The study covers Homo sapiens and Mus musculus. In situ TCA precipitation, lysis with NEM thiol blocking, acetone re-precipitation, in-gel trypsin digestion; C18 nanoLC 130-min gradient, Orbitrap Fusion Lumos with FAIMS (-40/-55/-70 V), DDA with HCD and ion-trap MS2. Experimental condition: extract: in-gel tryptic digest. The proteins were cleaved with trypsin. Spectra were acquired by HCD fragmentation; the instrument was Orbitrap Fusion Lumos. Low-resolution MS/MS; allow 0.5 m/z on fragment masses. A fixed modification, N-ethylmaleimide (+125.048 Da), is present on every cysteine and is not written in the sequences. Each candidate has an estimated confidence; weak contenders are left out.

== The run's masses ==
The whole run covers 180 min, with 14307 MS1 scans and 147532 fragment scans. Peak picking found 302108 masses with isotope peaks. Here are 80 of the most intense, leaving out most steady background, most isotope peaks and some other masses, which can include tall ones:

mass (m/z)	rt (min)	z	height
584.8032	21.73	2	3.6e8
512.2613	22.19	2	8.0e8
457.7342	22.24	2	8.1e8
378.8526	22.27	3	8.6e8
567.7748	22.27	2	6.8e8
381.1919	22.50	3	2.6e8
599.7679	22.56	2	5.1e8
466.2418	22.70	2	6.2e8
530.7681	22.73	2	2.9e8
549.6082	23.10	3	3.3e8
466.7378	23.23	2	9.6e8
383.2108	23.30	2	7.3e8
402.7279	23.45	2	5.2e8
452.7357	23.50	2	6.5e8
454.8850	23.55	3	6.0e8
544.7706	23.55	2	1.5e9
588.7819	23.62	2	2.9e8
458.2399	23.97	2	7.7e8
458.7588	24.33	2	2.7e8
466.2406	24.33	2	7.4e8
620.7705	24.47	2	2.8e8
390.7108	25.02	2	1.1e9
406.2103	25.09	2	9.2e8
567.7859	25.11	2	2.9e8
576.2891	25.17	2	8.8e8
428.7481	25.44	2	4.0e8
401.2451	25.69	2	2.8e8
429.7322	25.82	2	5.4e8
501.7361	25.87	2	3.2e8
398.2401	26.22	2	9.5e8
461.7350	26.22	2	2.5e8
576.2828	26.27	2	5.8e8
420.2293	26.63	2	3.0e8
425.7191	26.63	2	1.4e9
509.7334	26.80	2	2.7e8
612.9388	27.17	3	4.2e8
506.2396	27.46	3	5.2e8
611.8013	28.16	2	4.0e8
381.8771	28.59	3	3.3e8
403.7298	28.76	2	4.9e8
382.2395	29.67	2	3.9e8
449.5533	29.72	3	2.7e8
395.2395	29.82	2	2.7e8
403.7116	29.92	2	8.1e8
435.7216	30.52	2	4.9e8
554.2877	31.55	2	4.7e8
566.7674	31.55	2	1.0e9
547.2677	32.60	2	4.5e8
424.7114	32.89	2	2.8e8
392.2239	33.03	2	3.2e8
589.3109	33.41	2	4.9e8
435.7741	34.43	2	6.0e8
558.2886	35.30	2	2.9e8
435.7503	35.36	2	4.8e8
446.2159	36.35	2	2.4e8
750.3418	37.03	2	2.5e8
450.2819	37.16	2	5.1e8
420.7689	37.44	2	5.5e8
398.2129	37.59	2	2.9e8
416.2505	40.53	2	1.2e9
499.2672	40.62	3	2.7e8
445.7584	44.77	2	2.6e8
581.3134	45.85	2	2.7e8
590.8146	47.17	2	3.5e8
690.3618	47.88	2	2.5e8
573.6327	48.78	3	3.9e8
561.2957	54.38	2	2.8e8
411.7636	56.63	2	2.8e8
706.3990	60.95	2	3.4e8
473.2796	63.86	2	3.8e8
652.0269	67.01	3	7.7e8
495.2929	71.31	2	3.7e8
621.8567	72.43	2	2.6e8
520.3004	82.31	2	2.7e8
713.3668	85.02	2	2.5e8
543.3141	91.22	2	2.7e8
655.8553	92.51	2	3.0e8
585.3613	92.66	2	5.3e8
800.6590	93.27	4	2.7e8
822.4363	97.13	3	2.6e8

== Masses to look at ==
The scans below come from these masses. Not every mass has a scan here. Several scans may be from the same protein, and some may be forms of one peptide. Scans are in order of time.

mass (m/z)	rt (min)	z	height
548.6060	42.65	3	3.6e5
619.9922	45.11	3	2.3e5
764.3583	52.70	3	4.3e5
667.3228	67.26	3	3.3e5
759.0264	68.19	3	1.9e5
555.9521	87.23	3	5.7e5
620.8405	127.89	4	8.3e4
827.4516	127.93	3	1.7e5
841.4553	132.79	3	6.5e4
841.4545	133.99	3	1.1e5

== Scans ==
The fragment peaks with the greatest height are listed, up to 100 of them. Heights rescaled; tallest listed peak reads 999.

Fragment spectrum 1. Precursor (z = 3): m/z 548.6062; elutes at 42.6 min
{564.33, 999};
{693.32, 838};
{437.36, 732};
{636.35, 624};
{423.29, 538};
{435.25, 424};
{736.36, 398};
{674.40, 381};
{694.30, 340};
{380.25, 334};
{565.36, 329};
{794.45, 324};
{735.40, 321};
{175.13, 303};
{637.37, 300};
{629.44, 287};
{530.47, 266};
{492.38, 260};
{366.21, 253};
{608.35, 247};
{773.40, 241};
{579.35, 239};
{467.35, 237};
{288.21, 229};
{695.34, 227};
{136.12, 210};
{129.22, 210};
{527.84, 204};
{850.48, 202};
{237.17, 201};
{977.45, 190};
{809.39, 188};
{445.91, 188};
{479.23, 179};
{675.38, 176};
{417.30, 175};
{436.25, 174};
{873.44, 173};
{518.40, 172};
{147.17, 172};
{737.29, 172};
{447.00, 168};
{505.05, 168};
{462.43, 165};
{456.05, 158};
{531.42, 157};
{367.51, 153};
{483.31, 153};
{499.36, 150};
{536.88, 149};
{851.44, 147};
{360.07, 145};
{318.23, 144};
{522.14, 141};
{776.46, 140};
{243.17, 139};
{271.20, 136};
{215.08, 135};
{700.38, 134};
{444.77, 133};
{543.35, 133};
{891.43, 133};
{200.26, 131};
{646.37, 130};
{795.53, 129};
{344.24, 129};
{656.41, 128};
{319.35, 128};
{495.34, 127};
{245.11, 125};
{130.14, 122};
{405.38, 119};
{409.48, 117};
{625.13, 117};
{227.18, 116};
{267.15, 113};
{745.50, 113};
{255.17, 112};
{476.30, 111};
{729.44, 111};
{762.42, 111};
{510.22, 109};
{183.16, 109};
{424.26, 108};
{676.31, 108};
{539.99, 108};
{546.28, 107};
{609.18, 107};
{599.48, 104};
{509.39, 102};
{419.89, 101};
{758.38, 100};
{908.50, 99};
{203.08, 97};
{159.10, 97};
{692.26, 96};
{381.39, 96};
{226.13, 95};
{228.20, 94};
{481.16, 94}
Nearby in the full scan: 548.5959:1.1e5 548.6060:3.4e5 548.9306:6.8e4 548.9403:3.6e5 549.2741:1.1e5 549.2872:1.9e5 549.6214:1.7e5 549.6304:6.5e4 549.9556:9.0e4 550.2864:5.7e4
Explained peaks:
- y1, 175.13
- y2, 288.21
- y3, 435.25
- y4, 564.33
- y5, 693.32
- y6, 794.45
- y7, 908.50
- b2, 243.17
- b3, 380.25
- b4, 479.23
- b5, 608.35
- b6, 736.36
- b7, 850.48
- b8++, 476.30
- b12++, 735.40
- y2-NH3, 271.20
- y4-H2O, 546.28
- b3 M+1, 381.39
- y4 M+1, 565.36
- b5 M+1, 609.18
- y5 M+1, 694.30
- b6 M+1, 737.29
- y6 M+1, 795.53
Possible sequences: {"IEHVEQNTEEFLR": "99%"}
Source protein: Protein mono-ADP-ribosyltransferase PARP4 (PARP4, Q9UKK3, Homo sapiens)

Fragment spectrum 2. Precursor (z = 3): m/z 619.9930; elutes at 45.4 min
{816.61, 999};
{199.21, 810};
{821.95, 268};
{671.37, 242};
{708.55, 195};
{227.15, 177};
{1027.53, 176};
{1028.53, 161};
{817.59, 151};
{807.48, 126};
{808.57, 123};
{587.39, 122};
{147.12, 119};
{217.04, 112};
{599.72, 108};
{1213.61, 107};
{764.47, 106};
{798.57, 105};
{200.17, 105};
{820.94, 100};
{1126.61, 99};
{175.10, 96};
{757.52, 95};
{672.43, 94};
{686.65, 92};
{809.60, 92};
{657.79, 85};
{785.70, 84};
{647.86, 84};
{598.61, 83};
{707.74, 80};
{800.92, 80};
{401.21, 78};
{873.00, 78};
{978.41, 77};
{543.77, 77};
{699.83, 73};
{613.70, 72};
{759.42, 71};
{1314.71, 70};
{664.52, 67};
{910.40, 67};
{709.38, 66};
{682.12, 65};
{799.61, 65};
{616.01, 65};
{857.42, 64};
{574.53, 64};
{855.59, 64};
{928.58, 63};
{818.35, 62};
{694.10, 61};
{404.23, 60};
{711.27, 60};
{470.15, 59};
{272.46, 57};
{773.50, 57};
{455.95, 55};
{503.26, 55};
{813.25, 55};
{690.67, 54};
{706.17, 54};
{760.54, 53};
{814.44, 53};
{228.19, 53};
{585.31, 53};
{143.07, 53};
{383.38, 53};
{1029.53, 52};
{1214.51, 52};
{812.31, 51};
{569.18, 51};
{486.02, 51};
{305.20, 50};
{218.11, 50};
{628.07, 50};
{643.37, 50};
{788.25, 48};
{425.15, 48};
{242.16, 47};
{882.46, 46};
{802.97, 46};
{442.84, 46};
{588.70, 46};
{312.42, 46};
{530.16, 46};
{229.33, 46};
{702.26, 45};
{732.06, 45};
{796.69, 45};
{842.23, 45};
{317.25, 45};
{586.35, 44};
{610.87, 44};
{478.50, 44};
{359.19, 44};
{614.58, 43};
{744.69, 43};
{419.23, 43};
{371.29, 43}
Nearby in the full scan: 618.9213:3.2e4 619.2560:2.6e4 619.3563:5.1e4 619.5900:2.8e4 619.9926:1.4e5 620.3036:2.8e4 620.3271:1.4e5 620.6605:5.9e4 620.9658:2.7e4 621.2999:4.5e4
Explained peaks:
- y1, 147.12
- y3, 317.25
- y6, 671.37
- y8, 1027.53
- y9, 1126.61
- y10, 1213.61
- y11, 1314.71
- y11++, 657.79
- y12++, 708.55
- y14++, 816.61
- y15++, 873.00
- b2, 227.15
- b14++, 820.94
- y14-H2O++, 807.48
- a2, 199.21
- y6 M+1, 672.43
- y10 M+1, 1214.51
Possible sequences: {"LISETTSVCKPEQVAK": "99%"}
Source protein: 3-ketodihydrosphingosine reductase (KDSR, Q06136, Homo sapiens)

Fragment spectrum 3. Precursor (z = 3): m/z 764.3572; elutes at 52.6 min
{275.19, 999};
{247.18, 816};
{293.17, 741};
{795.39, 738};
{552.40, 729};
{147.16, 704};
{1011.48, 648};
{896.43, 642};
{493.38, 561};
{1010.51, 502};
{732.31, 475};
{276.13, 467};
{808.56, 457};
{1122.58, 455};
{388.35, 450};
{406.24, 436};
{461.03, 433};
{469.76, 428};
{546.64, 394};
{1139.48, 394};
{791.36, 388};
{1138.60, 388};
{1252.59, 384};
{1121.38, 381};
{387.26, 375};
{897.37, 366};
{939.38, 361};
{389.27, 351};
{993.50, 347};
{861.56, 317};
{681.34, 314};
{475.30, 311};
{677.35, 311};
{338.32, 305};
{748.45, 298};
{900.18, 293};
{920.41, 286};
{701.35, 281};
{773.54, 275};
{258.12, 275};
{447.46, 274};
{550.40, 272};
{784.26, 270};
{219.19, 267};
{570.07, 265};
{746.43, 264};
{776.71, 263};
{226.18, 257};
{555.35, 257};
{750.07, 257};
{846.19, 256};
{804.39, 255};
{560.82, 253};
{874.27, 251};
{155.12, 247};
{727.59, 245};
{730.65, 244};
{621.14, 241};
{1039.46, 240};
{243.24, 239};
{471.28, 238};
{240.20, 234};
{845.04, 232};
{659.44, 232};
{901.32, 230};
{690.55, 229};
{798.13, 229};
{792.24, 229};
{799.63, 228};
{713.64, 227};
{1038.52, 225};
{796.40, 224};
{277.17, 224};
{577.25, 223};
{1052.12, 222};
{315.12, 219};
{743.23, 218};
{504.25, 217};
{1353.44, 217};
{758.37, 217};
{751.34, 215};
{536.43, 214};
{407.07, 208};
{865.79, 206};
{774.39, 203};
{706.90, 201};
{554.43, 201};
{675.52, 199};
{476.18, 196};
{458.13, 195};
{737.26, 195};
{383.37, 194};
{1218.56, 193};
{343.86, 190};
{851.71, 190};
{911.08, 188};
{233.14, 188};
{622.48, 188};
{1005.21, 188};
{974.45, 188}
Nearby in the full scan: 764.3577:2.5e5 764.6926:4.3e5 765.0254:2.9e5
Explained peaks:
- y1, 147.16
- y2, 276.13
- y3, 389.27
- y4, 552.40
- y5, 681.34
- y6, 795.39
- y7, 896.43
- y8, 1010.51
- y9, 1138.60
- y9++, 570.07
- y10, 1252.59
- y14++, 851.71
- y15++, 900.18
- b2, 293.17
- b3, 406.24
- b4, 493.38
- b4++, 247.18
- b7, 791.36
- b8++, 469.76
- b9, 1039.46
- b10++, 577.25
- y2-H2O, 258.12
- b2-H2O, 275.19
- b4-H2O, 475.30
- b8-H2O, 920.41
- b15-H2O++, 861.56
- b6 or y11++, 677.35
- precursor-H2O+++, 758.37
- b7 M+1, 792.24
- y6 M+1, 796.40
- y7 M+1, 897.37
Possible sequences: {"(+42.01)-LHISPSNM(+15.99)TNQNTNEYLEK": "85%"}
Source protein: Histone deacetylase 1 (HDAC1, Q13547, Homo sapiens)

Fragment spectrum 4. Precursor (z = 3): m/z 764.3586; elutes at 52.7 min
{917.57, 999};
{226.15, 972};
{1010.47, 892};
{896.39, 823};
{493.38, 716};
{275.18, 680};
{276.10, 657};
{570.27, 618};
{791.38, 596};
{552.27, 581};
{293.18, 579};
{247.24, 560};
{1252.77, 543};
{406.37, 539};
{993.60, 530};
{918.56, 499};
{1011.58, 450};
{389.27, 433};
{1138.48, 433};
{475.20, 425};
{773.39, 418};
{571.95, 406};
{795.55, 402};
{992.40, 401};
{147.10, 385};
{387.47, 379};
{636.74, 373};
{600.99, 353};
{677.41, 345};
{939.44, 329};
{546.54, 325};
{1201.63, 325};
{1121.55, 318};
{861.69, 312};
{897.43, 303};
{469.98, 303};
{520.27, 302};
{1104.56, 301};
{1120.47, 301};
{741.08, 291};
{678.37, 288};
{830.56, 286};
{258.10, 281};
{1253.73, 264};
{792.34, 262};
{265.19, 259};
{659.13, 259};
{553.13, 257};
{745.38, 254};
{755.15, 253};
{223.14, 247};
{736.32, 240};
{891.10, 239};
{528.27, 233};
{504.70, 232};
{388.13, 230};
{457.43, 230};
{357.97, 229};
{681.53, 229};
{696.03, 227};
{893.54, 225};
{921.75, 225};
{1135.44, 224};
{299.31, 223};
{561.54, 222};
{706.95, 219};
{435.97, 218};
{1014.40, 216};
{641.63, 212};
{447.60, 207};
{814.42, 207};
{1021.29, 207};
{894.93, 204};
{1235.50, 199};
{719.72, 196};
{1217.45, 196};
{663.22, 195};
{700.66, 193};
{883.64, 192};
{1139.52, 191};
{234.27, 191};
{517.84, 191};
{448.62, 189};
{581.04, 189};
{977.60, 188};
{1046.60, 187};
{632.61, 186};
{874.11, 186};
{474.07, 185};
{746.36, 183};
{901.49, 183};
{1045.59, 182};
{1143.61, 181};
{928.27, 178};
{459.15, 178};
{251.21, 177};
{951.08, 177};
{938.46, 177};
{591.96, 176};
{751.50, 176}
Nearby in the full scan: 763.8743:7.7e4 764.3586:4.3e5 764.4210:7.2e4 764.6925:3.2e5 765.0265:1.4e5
Same precursor as scan 3 and at about the same time. The peaks in common include that scan's y2, y3, y4, y6, y7, y8, y9 and y9++.
Explained peaks:
- y1, 147.10
- y2, 276.10
- y3, 389.27
- y4, 552.27
- y6, 795.55
- y7, 896.39
- y8, 1010.47
- y9, 1138.48
- y9++, 570.27
- b2, 293.18
- b3, 406.37
- b4, 493.38
- b4++, 247.24
- b7, 791.38
- b8, 938.46
- b8++, 469.98
- b9++, 520.27
- b11++, 641.63
- y2-H2O, 258.10
- b2-H2O, 275.18
- b7-H2O, 773.39
- a2, 265.19
- y11++ or b6, 677.41
- y4 M+1, 553.13
- b7 M+1, 792.34
- y7 M+1, 897.43
- y8 M+1, 1011.58
- y9 M+1, 1139.52
Possible sequences: {"(+42.01)-LHISPSNM(+15.99)TNQNTNEYLEK": "85%"}
Source protein: Histone deacetylase 1 (HDAC1, Q13547, Homo sapiens)

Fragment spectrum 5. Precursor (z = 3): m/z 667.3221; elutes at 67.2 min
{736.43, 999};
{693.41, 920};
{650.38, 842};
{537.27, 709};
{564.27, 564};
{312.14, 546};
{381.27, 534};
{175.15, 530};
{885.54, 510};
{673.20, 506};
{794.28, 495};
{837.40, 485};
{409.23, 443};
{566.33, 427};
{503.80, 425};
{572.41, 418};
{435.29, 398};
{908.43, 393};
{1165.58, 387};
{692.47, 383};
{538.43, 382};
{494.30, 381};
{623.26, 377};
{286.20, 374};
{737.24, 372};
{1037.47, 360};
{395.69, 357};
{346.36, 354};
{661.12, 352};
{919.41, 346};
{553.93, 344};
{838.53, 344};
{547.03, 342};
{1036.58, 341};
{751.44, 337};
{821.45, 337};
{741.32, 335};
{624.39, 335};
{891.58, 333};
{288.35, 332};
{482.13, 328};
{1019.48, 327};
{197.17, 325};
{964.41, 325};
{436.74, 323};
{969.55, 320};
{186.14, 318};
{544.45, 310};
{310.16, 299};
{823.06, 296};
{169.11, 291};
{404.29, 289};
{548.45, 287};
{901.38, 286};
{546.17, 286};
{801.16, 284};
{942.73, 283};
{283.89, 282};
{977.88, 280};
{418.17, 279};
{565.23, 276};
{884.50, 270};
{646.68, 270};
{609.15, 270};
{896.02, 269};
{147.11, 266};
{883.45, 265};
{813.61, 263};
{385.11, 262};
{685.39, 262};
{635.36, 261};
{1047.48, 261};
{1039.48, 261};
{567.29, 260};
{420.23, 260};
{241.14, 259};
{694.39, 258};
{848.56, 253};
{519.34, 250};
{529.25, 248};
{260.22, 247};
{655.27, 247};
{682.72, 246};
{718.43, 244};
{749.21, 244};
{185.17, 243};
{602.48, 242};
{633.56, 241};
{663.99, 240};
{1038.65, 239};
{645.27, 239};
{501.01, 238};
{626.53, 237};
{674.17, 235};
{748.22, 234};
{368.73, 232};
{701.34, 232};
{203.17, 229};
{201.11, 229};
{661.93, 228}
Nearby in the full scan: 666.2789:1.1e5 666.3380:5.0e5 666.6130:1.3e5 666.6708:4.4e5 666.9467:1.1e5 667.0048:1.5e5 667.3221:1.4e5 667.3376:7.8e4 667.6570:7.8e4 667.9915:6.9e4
Compared with scan 1, the neutral mass is about 356.15 Da heavier. The peaks in common include scan 1's y1, y2, y3, y4, y5, y6 and y7. Moved by the same mass: that scan's b3 to 736.43 (b5 here), b5 to 964.41 (b7 here).
Explained peaks:
- y1, 175.15
- y2, 288.35
- y3, 435.29
- y4, 564.27
- y5, 693.41
- y6, 794.28
- y7, 908.43
- y8, 1036.58
- y9, 1165.58
- y11++, 701.34
- b5, 736.43
- b5++, 368.73
- b7, 964.41
- b8++, 547.03
- y13-H2O++, 813.61
- a1, 201.11
- b6++ or y3-NH3, 418.17
- y4 M+1, 565.23
- y5 M+1, 694.39
- b5 M+1, 737.24
Possible sequences: {"CKIEHVEQNTEEFLR": "99%"}
Source protein: Protein mono-ADP-ribosyltransferase PARP4 (PARP4, Q9UKK3, Homo sapiens)

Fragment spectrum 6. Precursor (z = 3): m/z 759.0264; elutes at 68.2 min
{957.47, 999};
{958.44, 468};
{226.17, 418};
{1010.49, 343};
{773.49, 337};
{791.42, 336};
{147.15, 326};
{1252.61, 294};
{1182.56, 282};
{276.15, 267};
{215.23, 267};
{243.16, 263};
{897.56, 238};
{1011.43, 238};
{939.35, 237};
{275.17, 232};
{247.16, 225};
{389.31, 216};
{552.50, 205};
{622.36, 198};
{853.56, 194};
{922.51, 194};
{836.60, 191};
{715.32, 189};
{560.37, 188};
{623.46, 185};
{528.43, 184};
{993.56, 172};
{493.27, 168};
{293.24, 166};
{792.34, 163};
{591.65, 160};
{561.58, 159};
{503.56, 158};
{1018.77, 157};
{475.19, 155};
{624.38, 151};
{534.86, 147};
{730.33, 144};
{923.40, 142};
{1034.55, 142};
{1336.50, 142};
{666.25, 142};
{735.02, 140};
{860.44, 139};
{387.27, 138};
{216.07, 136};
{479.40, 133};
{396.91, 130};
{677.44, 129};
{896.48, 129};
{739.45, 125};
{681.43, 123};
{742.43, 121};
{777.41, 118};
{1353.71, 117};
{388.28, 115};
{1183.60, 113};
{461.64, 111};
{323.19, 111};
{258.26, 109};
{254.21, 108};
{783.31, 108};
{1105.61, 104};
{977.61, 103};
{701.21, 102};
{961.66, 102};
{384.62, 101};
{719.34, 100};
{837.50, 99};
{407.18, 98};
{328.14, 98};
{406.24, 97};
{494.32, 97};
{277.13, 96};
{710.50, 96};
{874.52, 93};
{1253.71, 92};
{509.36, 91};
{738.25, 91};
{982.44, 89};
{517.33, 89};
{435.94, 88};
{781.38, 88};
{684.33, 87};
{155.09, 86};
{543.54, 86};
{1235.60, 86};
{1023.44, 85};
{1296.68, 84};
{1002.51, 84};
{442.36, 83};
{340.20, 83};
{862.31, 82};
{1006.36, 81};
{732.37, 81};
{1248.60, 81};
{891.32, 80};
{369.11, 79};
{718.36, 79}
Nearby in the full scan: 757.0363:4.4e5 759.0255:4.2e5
Compared with scan 3, this peptide measures about 15.99 Da lighter. Shared peaks include that scan's b7, y1, y2, y3, y5, y7, y8 and y10. Shifted by that mass: that scan's b9 to 1023.44.
Explained peaks:
- y1, 147.15
- y2, 276.15
- y3, 389.31
- y5, 681.43
- y7, 896.48
- y8, 1010.49
- y10, 1252.61
- y11, 1353.71
- b2, 293.24
- b3, 406.24
- b4, 493.27
- b4++, 247.16
- b7, 791.42
- b8, 922.51
- b9, 1023.44
- y6-H2O, 777.41
- b2-H2O, 275.17
- b7-H2O, 773.49
- b6 or y11++, 677.44
- b7 M+1, 792.34
- b8 M+1, 923.40
- y8 M+1, 1011.43
- y10 M+1, 1253.71
Possible sequences: {"(+42.01)-LHISPSNMTNQNTNEYLEK": "85%"}
Source protein: Histone deacetylase 1 (HDAC1, Q13547, Homo sapiens)

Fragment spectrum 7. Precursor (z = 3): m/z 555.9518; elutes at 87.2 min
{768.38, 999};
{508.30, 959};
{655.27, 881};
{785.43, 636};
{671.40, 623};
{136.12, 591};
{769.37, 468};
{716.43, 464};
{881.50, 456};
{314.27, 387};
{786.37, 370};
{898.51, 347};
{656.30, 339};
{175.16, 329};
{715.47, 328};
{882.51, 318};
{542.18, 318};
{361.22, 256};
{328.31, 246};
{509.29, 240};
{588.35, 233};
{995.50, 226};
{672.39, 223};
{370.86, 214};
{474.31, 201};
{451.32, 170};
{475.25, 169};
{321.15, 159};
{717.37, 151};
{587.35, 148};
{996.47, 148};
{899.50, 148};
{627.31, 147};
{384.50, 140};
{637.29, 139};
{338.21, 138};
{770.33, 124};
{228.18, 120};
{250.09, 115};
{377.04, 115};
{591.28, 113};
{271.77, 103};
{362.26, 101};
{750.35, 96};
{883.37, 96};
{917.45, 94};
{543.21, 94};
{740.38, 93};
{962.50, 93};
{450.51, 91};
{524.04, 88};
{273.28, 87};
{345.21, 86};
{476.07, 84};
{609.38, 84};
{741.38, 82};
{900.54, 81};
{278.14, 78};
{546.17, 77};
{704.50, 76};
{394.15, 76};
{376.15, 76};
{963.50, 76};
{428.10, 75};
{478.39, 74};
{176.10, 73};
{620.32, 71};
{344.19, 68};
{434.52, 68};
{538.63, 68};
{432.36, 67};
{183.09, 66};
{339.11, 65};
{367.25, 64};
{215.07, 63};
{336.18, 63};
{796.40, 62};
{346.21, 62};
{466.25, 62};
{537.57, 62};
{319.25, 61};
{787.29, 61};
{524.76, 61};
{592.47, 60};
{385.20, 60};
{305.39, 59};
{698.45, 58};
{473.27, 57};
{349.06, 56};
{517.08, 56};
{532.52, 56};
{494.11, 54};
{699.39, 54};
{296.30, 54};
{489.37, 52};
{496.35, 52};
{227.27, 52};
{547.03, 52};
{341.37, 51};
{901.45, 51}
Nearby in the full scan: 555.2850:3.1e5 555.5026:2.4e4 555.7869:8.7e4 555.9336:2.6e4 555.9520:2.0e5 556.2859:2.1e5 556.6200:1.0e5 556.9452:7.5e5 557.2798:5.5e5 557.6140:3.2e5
Explained peaks:
- y1, 175.16
- y2, 338.21
- y3, 451.32
- y4, 508.30
- y5, 671.40
- y5++, 336.18
- y6, 785.43
- y7, 898.51
- b3, 428.10
- b4, 542.18
- b4++, 271.77
- b5, 655.27
- b5++, 328.31
- b6, 768.38
- b7, 881.50
- b8, 995.50
- y2-NH3, 321.15
- b5-H2O, 637.29
- b6-H2O, 750.35
- a5, 627.31
- immonium Y, 136.12
- y4 M+1, 509.29
- b4 M+1, 543.21
- b5 M+1, 656.30
- y5 M+1, 672.39
- b6 M+1, 769.37
- y6 M+1, 786.37
- b7 M+1, 882.51
- y7 M+1, 899.50
- b8 M+1, 996.47
Possible sequences: {"(+42.01)-M(+15.99)THNLLLNYGLYR": "80%"}
Source protein: Histone deacetylase 1 (HDAC1, Q13547, Homo sapiens) (or a close relative), if the peptide is right

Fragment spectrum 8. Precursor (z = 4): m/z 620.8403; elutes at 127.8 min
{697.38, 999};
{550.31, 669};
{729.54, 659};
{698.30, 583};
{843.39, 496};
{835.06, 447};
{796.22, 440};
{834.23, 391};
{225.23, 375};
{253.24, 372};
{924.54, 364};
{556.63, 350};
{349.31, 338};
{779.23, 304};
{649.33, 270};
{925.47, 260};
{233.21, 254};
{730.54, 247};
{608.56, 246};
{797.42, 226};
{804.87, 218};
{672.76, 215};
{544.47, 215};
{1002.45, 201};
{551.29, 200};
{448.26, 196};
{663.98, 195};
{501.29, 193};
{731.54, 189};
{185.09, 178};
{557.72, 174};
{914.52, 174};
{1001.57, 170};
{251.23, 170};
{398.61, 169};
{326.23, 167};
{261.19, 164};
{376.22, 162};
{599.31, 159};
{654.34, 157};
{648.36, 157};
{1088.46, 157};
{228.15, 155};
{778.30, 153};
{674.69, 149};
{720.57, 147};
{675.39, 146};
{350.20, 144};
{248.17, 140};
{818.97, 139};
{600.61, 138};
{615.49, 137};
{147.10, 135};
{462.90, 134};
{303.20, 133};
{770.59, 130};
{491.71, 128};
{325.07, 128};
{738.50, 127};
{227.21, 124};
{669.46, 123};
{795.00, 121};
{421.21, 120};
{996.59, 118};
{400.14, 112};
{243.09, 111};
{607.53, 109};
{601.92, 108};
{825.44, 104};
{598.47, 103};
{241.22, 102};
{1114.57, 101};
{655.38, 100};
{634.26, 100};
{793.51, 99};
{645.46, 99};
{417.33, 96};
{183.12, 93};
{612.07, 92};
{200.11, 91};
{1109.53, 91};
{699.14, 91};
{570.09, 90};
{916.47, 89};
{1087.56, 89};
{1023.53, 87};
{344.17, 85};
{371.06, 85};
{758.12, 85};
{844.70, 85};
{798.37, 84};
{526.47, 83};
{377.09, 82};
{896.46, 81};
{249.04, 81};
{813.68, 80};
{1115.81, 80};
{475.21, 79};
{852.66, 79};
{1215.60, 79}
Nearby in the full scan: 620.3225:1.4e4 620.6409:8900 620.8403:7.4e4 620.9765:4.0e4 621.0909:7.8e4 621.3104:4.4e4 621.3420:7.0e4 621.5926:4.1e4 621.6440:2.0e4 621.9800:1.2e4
Explained peaks:
- y1, 147.10
- y2, 248.17
- y3, 349.31
- y4, 448.26
- y8, 914.52
- y9, 1001.57
- y10, 1114.57
- y11, 1215.60
- y11++, 608.56
- y13++, 729.54
- y14++, 779.23
- b2, 251.23
- b4, 421.21
- b5, 550.31
- b6, 697.38
- b8, 924.54
- b8++, 462.90
- b9, 1023.53
- b15++, 852.66
- y15++ or b15-H2O++, 843.39
- b5 M+1, 551.29
- b6 M+1, 698.30
- b8 M+1, 925.47
Possible sequences: {"HLVAEFVQVLETLSHDTLVTTK": "99%"}
Source protein: CCAAT/enhancer-binding protein zeta (CEBPZ, Q03701, Homo sapiens)

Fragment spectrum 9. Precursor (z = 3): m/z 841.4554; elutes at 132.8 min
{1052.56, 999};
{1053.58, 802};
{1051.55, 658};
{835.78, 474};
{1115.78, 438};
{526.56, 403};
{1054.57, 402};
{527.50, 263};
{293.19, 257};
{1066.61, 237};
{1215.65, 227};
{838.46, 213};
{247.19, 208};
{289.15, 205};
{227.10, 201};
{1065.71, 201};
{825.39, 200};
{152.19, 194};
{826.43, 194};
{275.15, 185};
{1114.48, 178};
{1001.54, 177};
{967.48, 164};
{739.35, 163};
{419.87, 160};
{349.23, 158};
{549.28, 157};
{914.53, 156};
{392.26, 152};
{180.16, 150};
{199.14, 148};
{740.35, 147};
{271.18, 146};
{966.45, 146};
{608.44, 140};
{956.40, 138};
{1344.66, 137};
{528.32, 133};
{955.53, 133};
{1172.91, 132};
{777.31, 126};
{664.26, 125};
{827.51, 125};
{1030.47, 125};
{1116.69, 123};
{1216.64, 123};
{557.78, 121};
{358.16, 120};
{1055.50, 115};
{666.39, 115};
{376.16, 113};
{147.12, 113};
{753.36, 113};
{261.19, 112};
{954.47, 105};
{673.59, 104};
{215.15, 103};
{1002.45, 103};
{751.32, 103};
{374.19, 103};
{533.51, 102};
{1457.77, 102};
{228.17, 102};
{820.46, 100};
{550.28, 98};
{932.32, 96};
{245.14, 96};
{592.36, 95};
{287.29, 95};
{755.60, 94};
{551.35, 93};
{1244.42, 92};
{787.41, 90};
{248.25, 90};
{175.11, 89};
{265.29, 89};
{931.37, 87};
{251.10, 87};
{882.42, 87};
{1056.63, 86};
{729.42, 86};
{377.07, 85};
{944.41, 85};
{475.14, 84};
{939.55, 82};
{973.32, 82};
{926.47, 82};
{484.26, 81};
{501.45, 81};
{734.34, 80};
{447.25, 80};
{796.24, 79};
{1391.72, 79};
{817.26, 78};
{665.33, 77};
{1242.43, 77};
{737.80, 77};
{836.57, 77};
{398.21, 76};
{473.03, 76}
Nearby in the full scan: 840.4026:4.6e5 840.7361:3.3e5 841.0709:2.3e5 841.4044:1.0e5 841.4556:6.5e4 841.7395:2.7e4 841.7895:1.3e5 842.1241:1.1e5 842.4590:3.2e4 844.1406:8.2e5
Against scan 8, the neutral mass is about 42.01 Da heavier. The peaks in common include that scan's y1, y3, y8, y9, y10, y11, y11++ and y13++. Shifted by that mass: that scan's b2 to 293.19, b5 to 592.36, b6 to 739.35.
Explained peaks:
- y1, 147.12
- y3, 349.23
- y3++, 175.11
- y7, 777.31
- y8, 914.53
- y9, 1001.54
- y9++, 501.45
- y10, 1114.48
- y10++, 557.78
- y11, 1215.65
- y11++, 608.44
- y12, 1344.66
- y13, 1457.77
- y13++, 729.42
- y18++, 1030.47
- y20++, 1115.78
- b1, 180.16
- b2, 293.19
- b3, 392.26
- b5, 592.36
- b6, 739.35
- b7, 838.46
- b7++, 419.87
- b9++, 533.51
- b2-H2O, 275.15
- b3-H2O, 374.19
- b7-H2O, 820.46
- b12-NH3, 1391.72
- a1, 152.19
- b8 or y17++, 966.45
- precursor-H2O+++, 835.78
- y9 M+1, 1002.45
- y11 M+1, 1216.64
Possible sequences: {"(+42.01)-HLVAEFVQVLETLSHDTLVTTK": "80%"}
Source protein: CCAAT/enhancer-binding protein zeta (CEBPZ, Q03701, Homo sapiens), if the peptide is right

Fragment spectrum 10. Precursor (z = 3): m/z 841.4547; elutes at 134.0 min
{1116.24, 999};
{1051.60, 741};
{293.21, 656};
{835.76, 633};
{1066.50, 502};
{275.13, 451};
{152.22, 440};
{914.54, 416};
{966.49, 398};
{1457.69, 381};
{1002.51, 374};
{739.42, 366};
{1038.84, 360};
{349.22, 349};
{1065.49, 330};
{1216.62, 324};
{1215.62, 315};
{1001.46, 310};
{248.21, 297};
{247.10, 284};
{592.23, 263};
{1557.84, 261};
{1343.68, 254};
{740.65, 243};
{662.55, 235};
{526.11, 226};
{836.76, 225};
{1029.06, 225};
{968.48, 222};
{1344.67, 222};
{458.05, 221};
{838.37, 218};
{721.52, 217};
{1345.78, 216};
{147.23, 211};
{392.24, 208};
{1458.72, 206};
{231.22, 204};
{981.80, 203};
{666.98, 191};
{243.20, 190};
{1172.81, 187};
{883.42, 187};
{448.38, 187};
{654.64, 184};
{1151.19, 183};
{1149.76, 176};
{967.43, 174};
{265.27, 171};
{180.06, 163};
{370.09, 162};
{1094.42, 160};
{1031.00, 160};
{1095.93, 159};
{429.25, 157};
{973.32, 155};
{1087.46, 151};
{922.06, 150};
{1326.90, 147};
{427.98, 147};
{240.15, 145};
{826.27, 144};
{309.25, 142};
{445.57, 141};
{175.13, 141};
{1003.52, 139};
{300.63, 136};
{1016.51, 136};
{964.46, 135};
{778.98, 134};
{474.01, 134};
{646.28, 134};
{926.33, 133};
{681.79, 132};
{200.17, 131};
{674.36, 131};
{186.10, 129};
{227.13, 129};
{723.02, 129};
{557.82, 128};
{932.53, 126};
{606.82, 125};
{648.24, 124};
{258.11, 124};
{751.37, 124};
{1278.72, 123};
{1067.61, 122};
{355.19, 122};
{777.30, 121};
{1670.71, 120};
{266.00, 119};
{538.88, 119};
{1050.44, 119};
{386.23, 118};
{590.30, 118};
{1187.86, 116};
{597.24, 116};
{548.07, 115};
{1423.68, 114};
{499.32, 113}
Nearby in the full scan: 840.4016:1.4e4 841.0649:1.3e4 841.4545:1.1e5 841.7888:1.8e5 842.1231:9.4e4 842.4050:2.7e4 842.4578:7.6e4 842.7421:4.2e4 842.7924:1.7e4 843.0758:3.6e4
Against scan 8, the neutral mass is about 42.01 Da heavier. Shared peaks include that scan's y2, y3, y4, y8, y9, y11 and y14++. Shifted by that mass: scan 8's b2 to 293.21, b5 to 592.23, b6 to 739.42, b8 to 966.49, b9 to 1065.49.
Explained peaks:
- y2, 248.21
- y3, 349.22
- y3++, 175.13
- y4, 448.38
- y6, 662.55
- y7, 777.30
- y8, 914.54
- y9, 1001.46
- y10++, 557.82
- y11, 1215.62
- y13, 1457.69
- y14++, 778.98
- y18++, 1031.00
- y19++, 1066.50
- b1, 180.06
- b2, 293.21
- b3, 392.24
- b5, 592.23
- b6, 739.42
- b6++, 370.09
- b7, 838.37
- b8, 966.49
- b9, 1065.49
- b17++, 981.80
- b2-H2O, 275.13
- b16-H2O++, 922.06
- b18-H2O++, 1029.06
- a1, 152.22
- b2++ or y1, 147.23
- b11++ or b17+++, 654.64
- precursor-H2O+++, 835.76
- b8 M+1, 967.43
- y13 M+1, 1458.72
Possible sequences: {"(+42.01)-HLVAEFVQVLETLSHDTLVTTK": "85%"}
Source protein: CCAAT/enhancer-binding protein zeta (CEBPZ, Q03701, Homo sapiens)

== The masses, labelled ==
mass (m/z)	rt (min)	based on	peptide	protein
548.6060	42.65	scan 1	IEHVEQNTEEFLR	PARP4
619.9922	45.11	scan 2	LISETTSVCKPEQVAK	KDSR
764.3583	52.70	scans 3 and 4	(+42.01)-LHISPSNM(+15.99)TNQNTNEYLEK	HDAC1
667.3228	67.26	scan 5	CKIEHVEQNTEEFLR	PARP4
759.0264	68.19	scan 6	(+42.01)-LHISPSNMTNQNTNEYLEK	HDAC1
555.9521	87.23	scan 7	(+42.01)-M(+15.99)THNLLLNYGLYR (uncertain)	HDAC1 (or a close relative), if the peptide is right
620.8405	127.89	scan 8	HLVAEFVQVLETLSHDTLVTTK	CEBPZ
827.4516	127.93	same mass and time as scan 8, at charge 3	HLVAEFVQVLETLSHDTLVTTK	CEBPZ
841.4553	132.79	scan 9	(+42.01)-HLVAEFVQVLETLSHDTLVTTK (uncertain)	CEBPZ, if the peptide is right
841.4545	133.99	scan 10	(+42.01)-HLVAEFVQVLETLSHDTLVTTK	CEBPZ

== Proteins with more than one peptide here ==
- Scans 1 and 5: 2 peptides of Protein mono-ADP-ribosyltransferase PARP4 (PARP4, Q9UKK3, Homo sapiens). These scans cover residues 380-394 of its 1724 residues.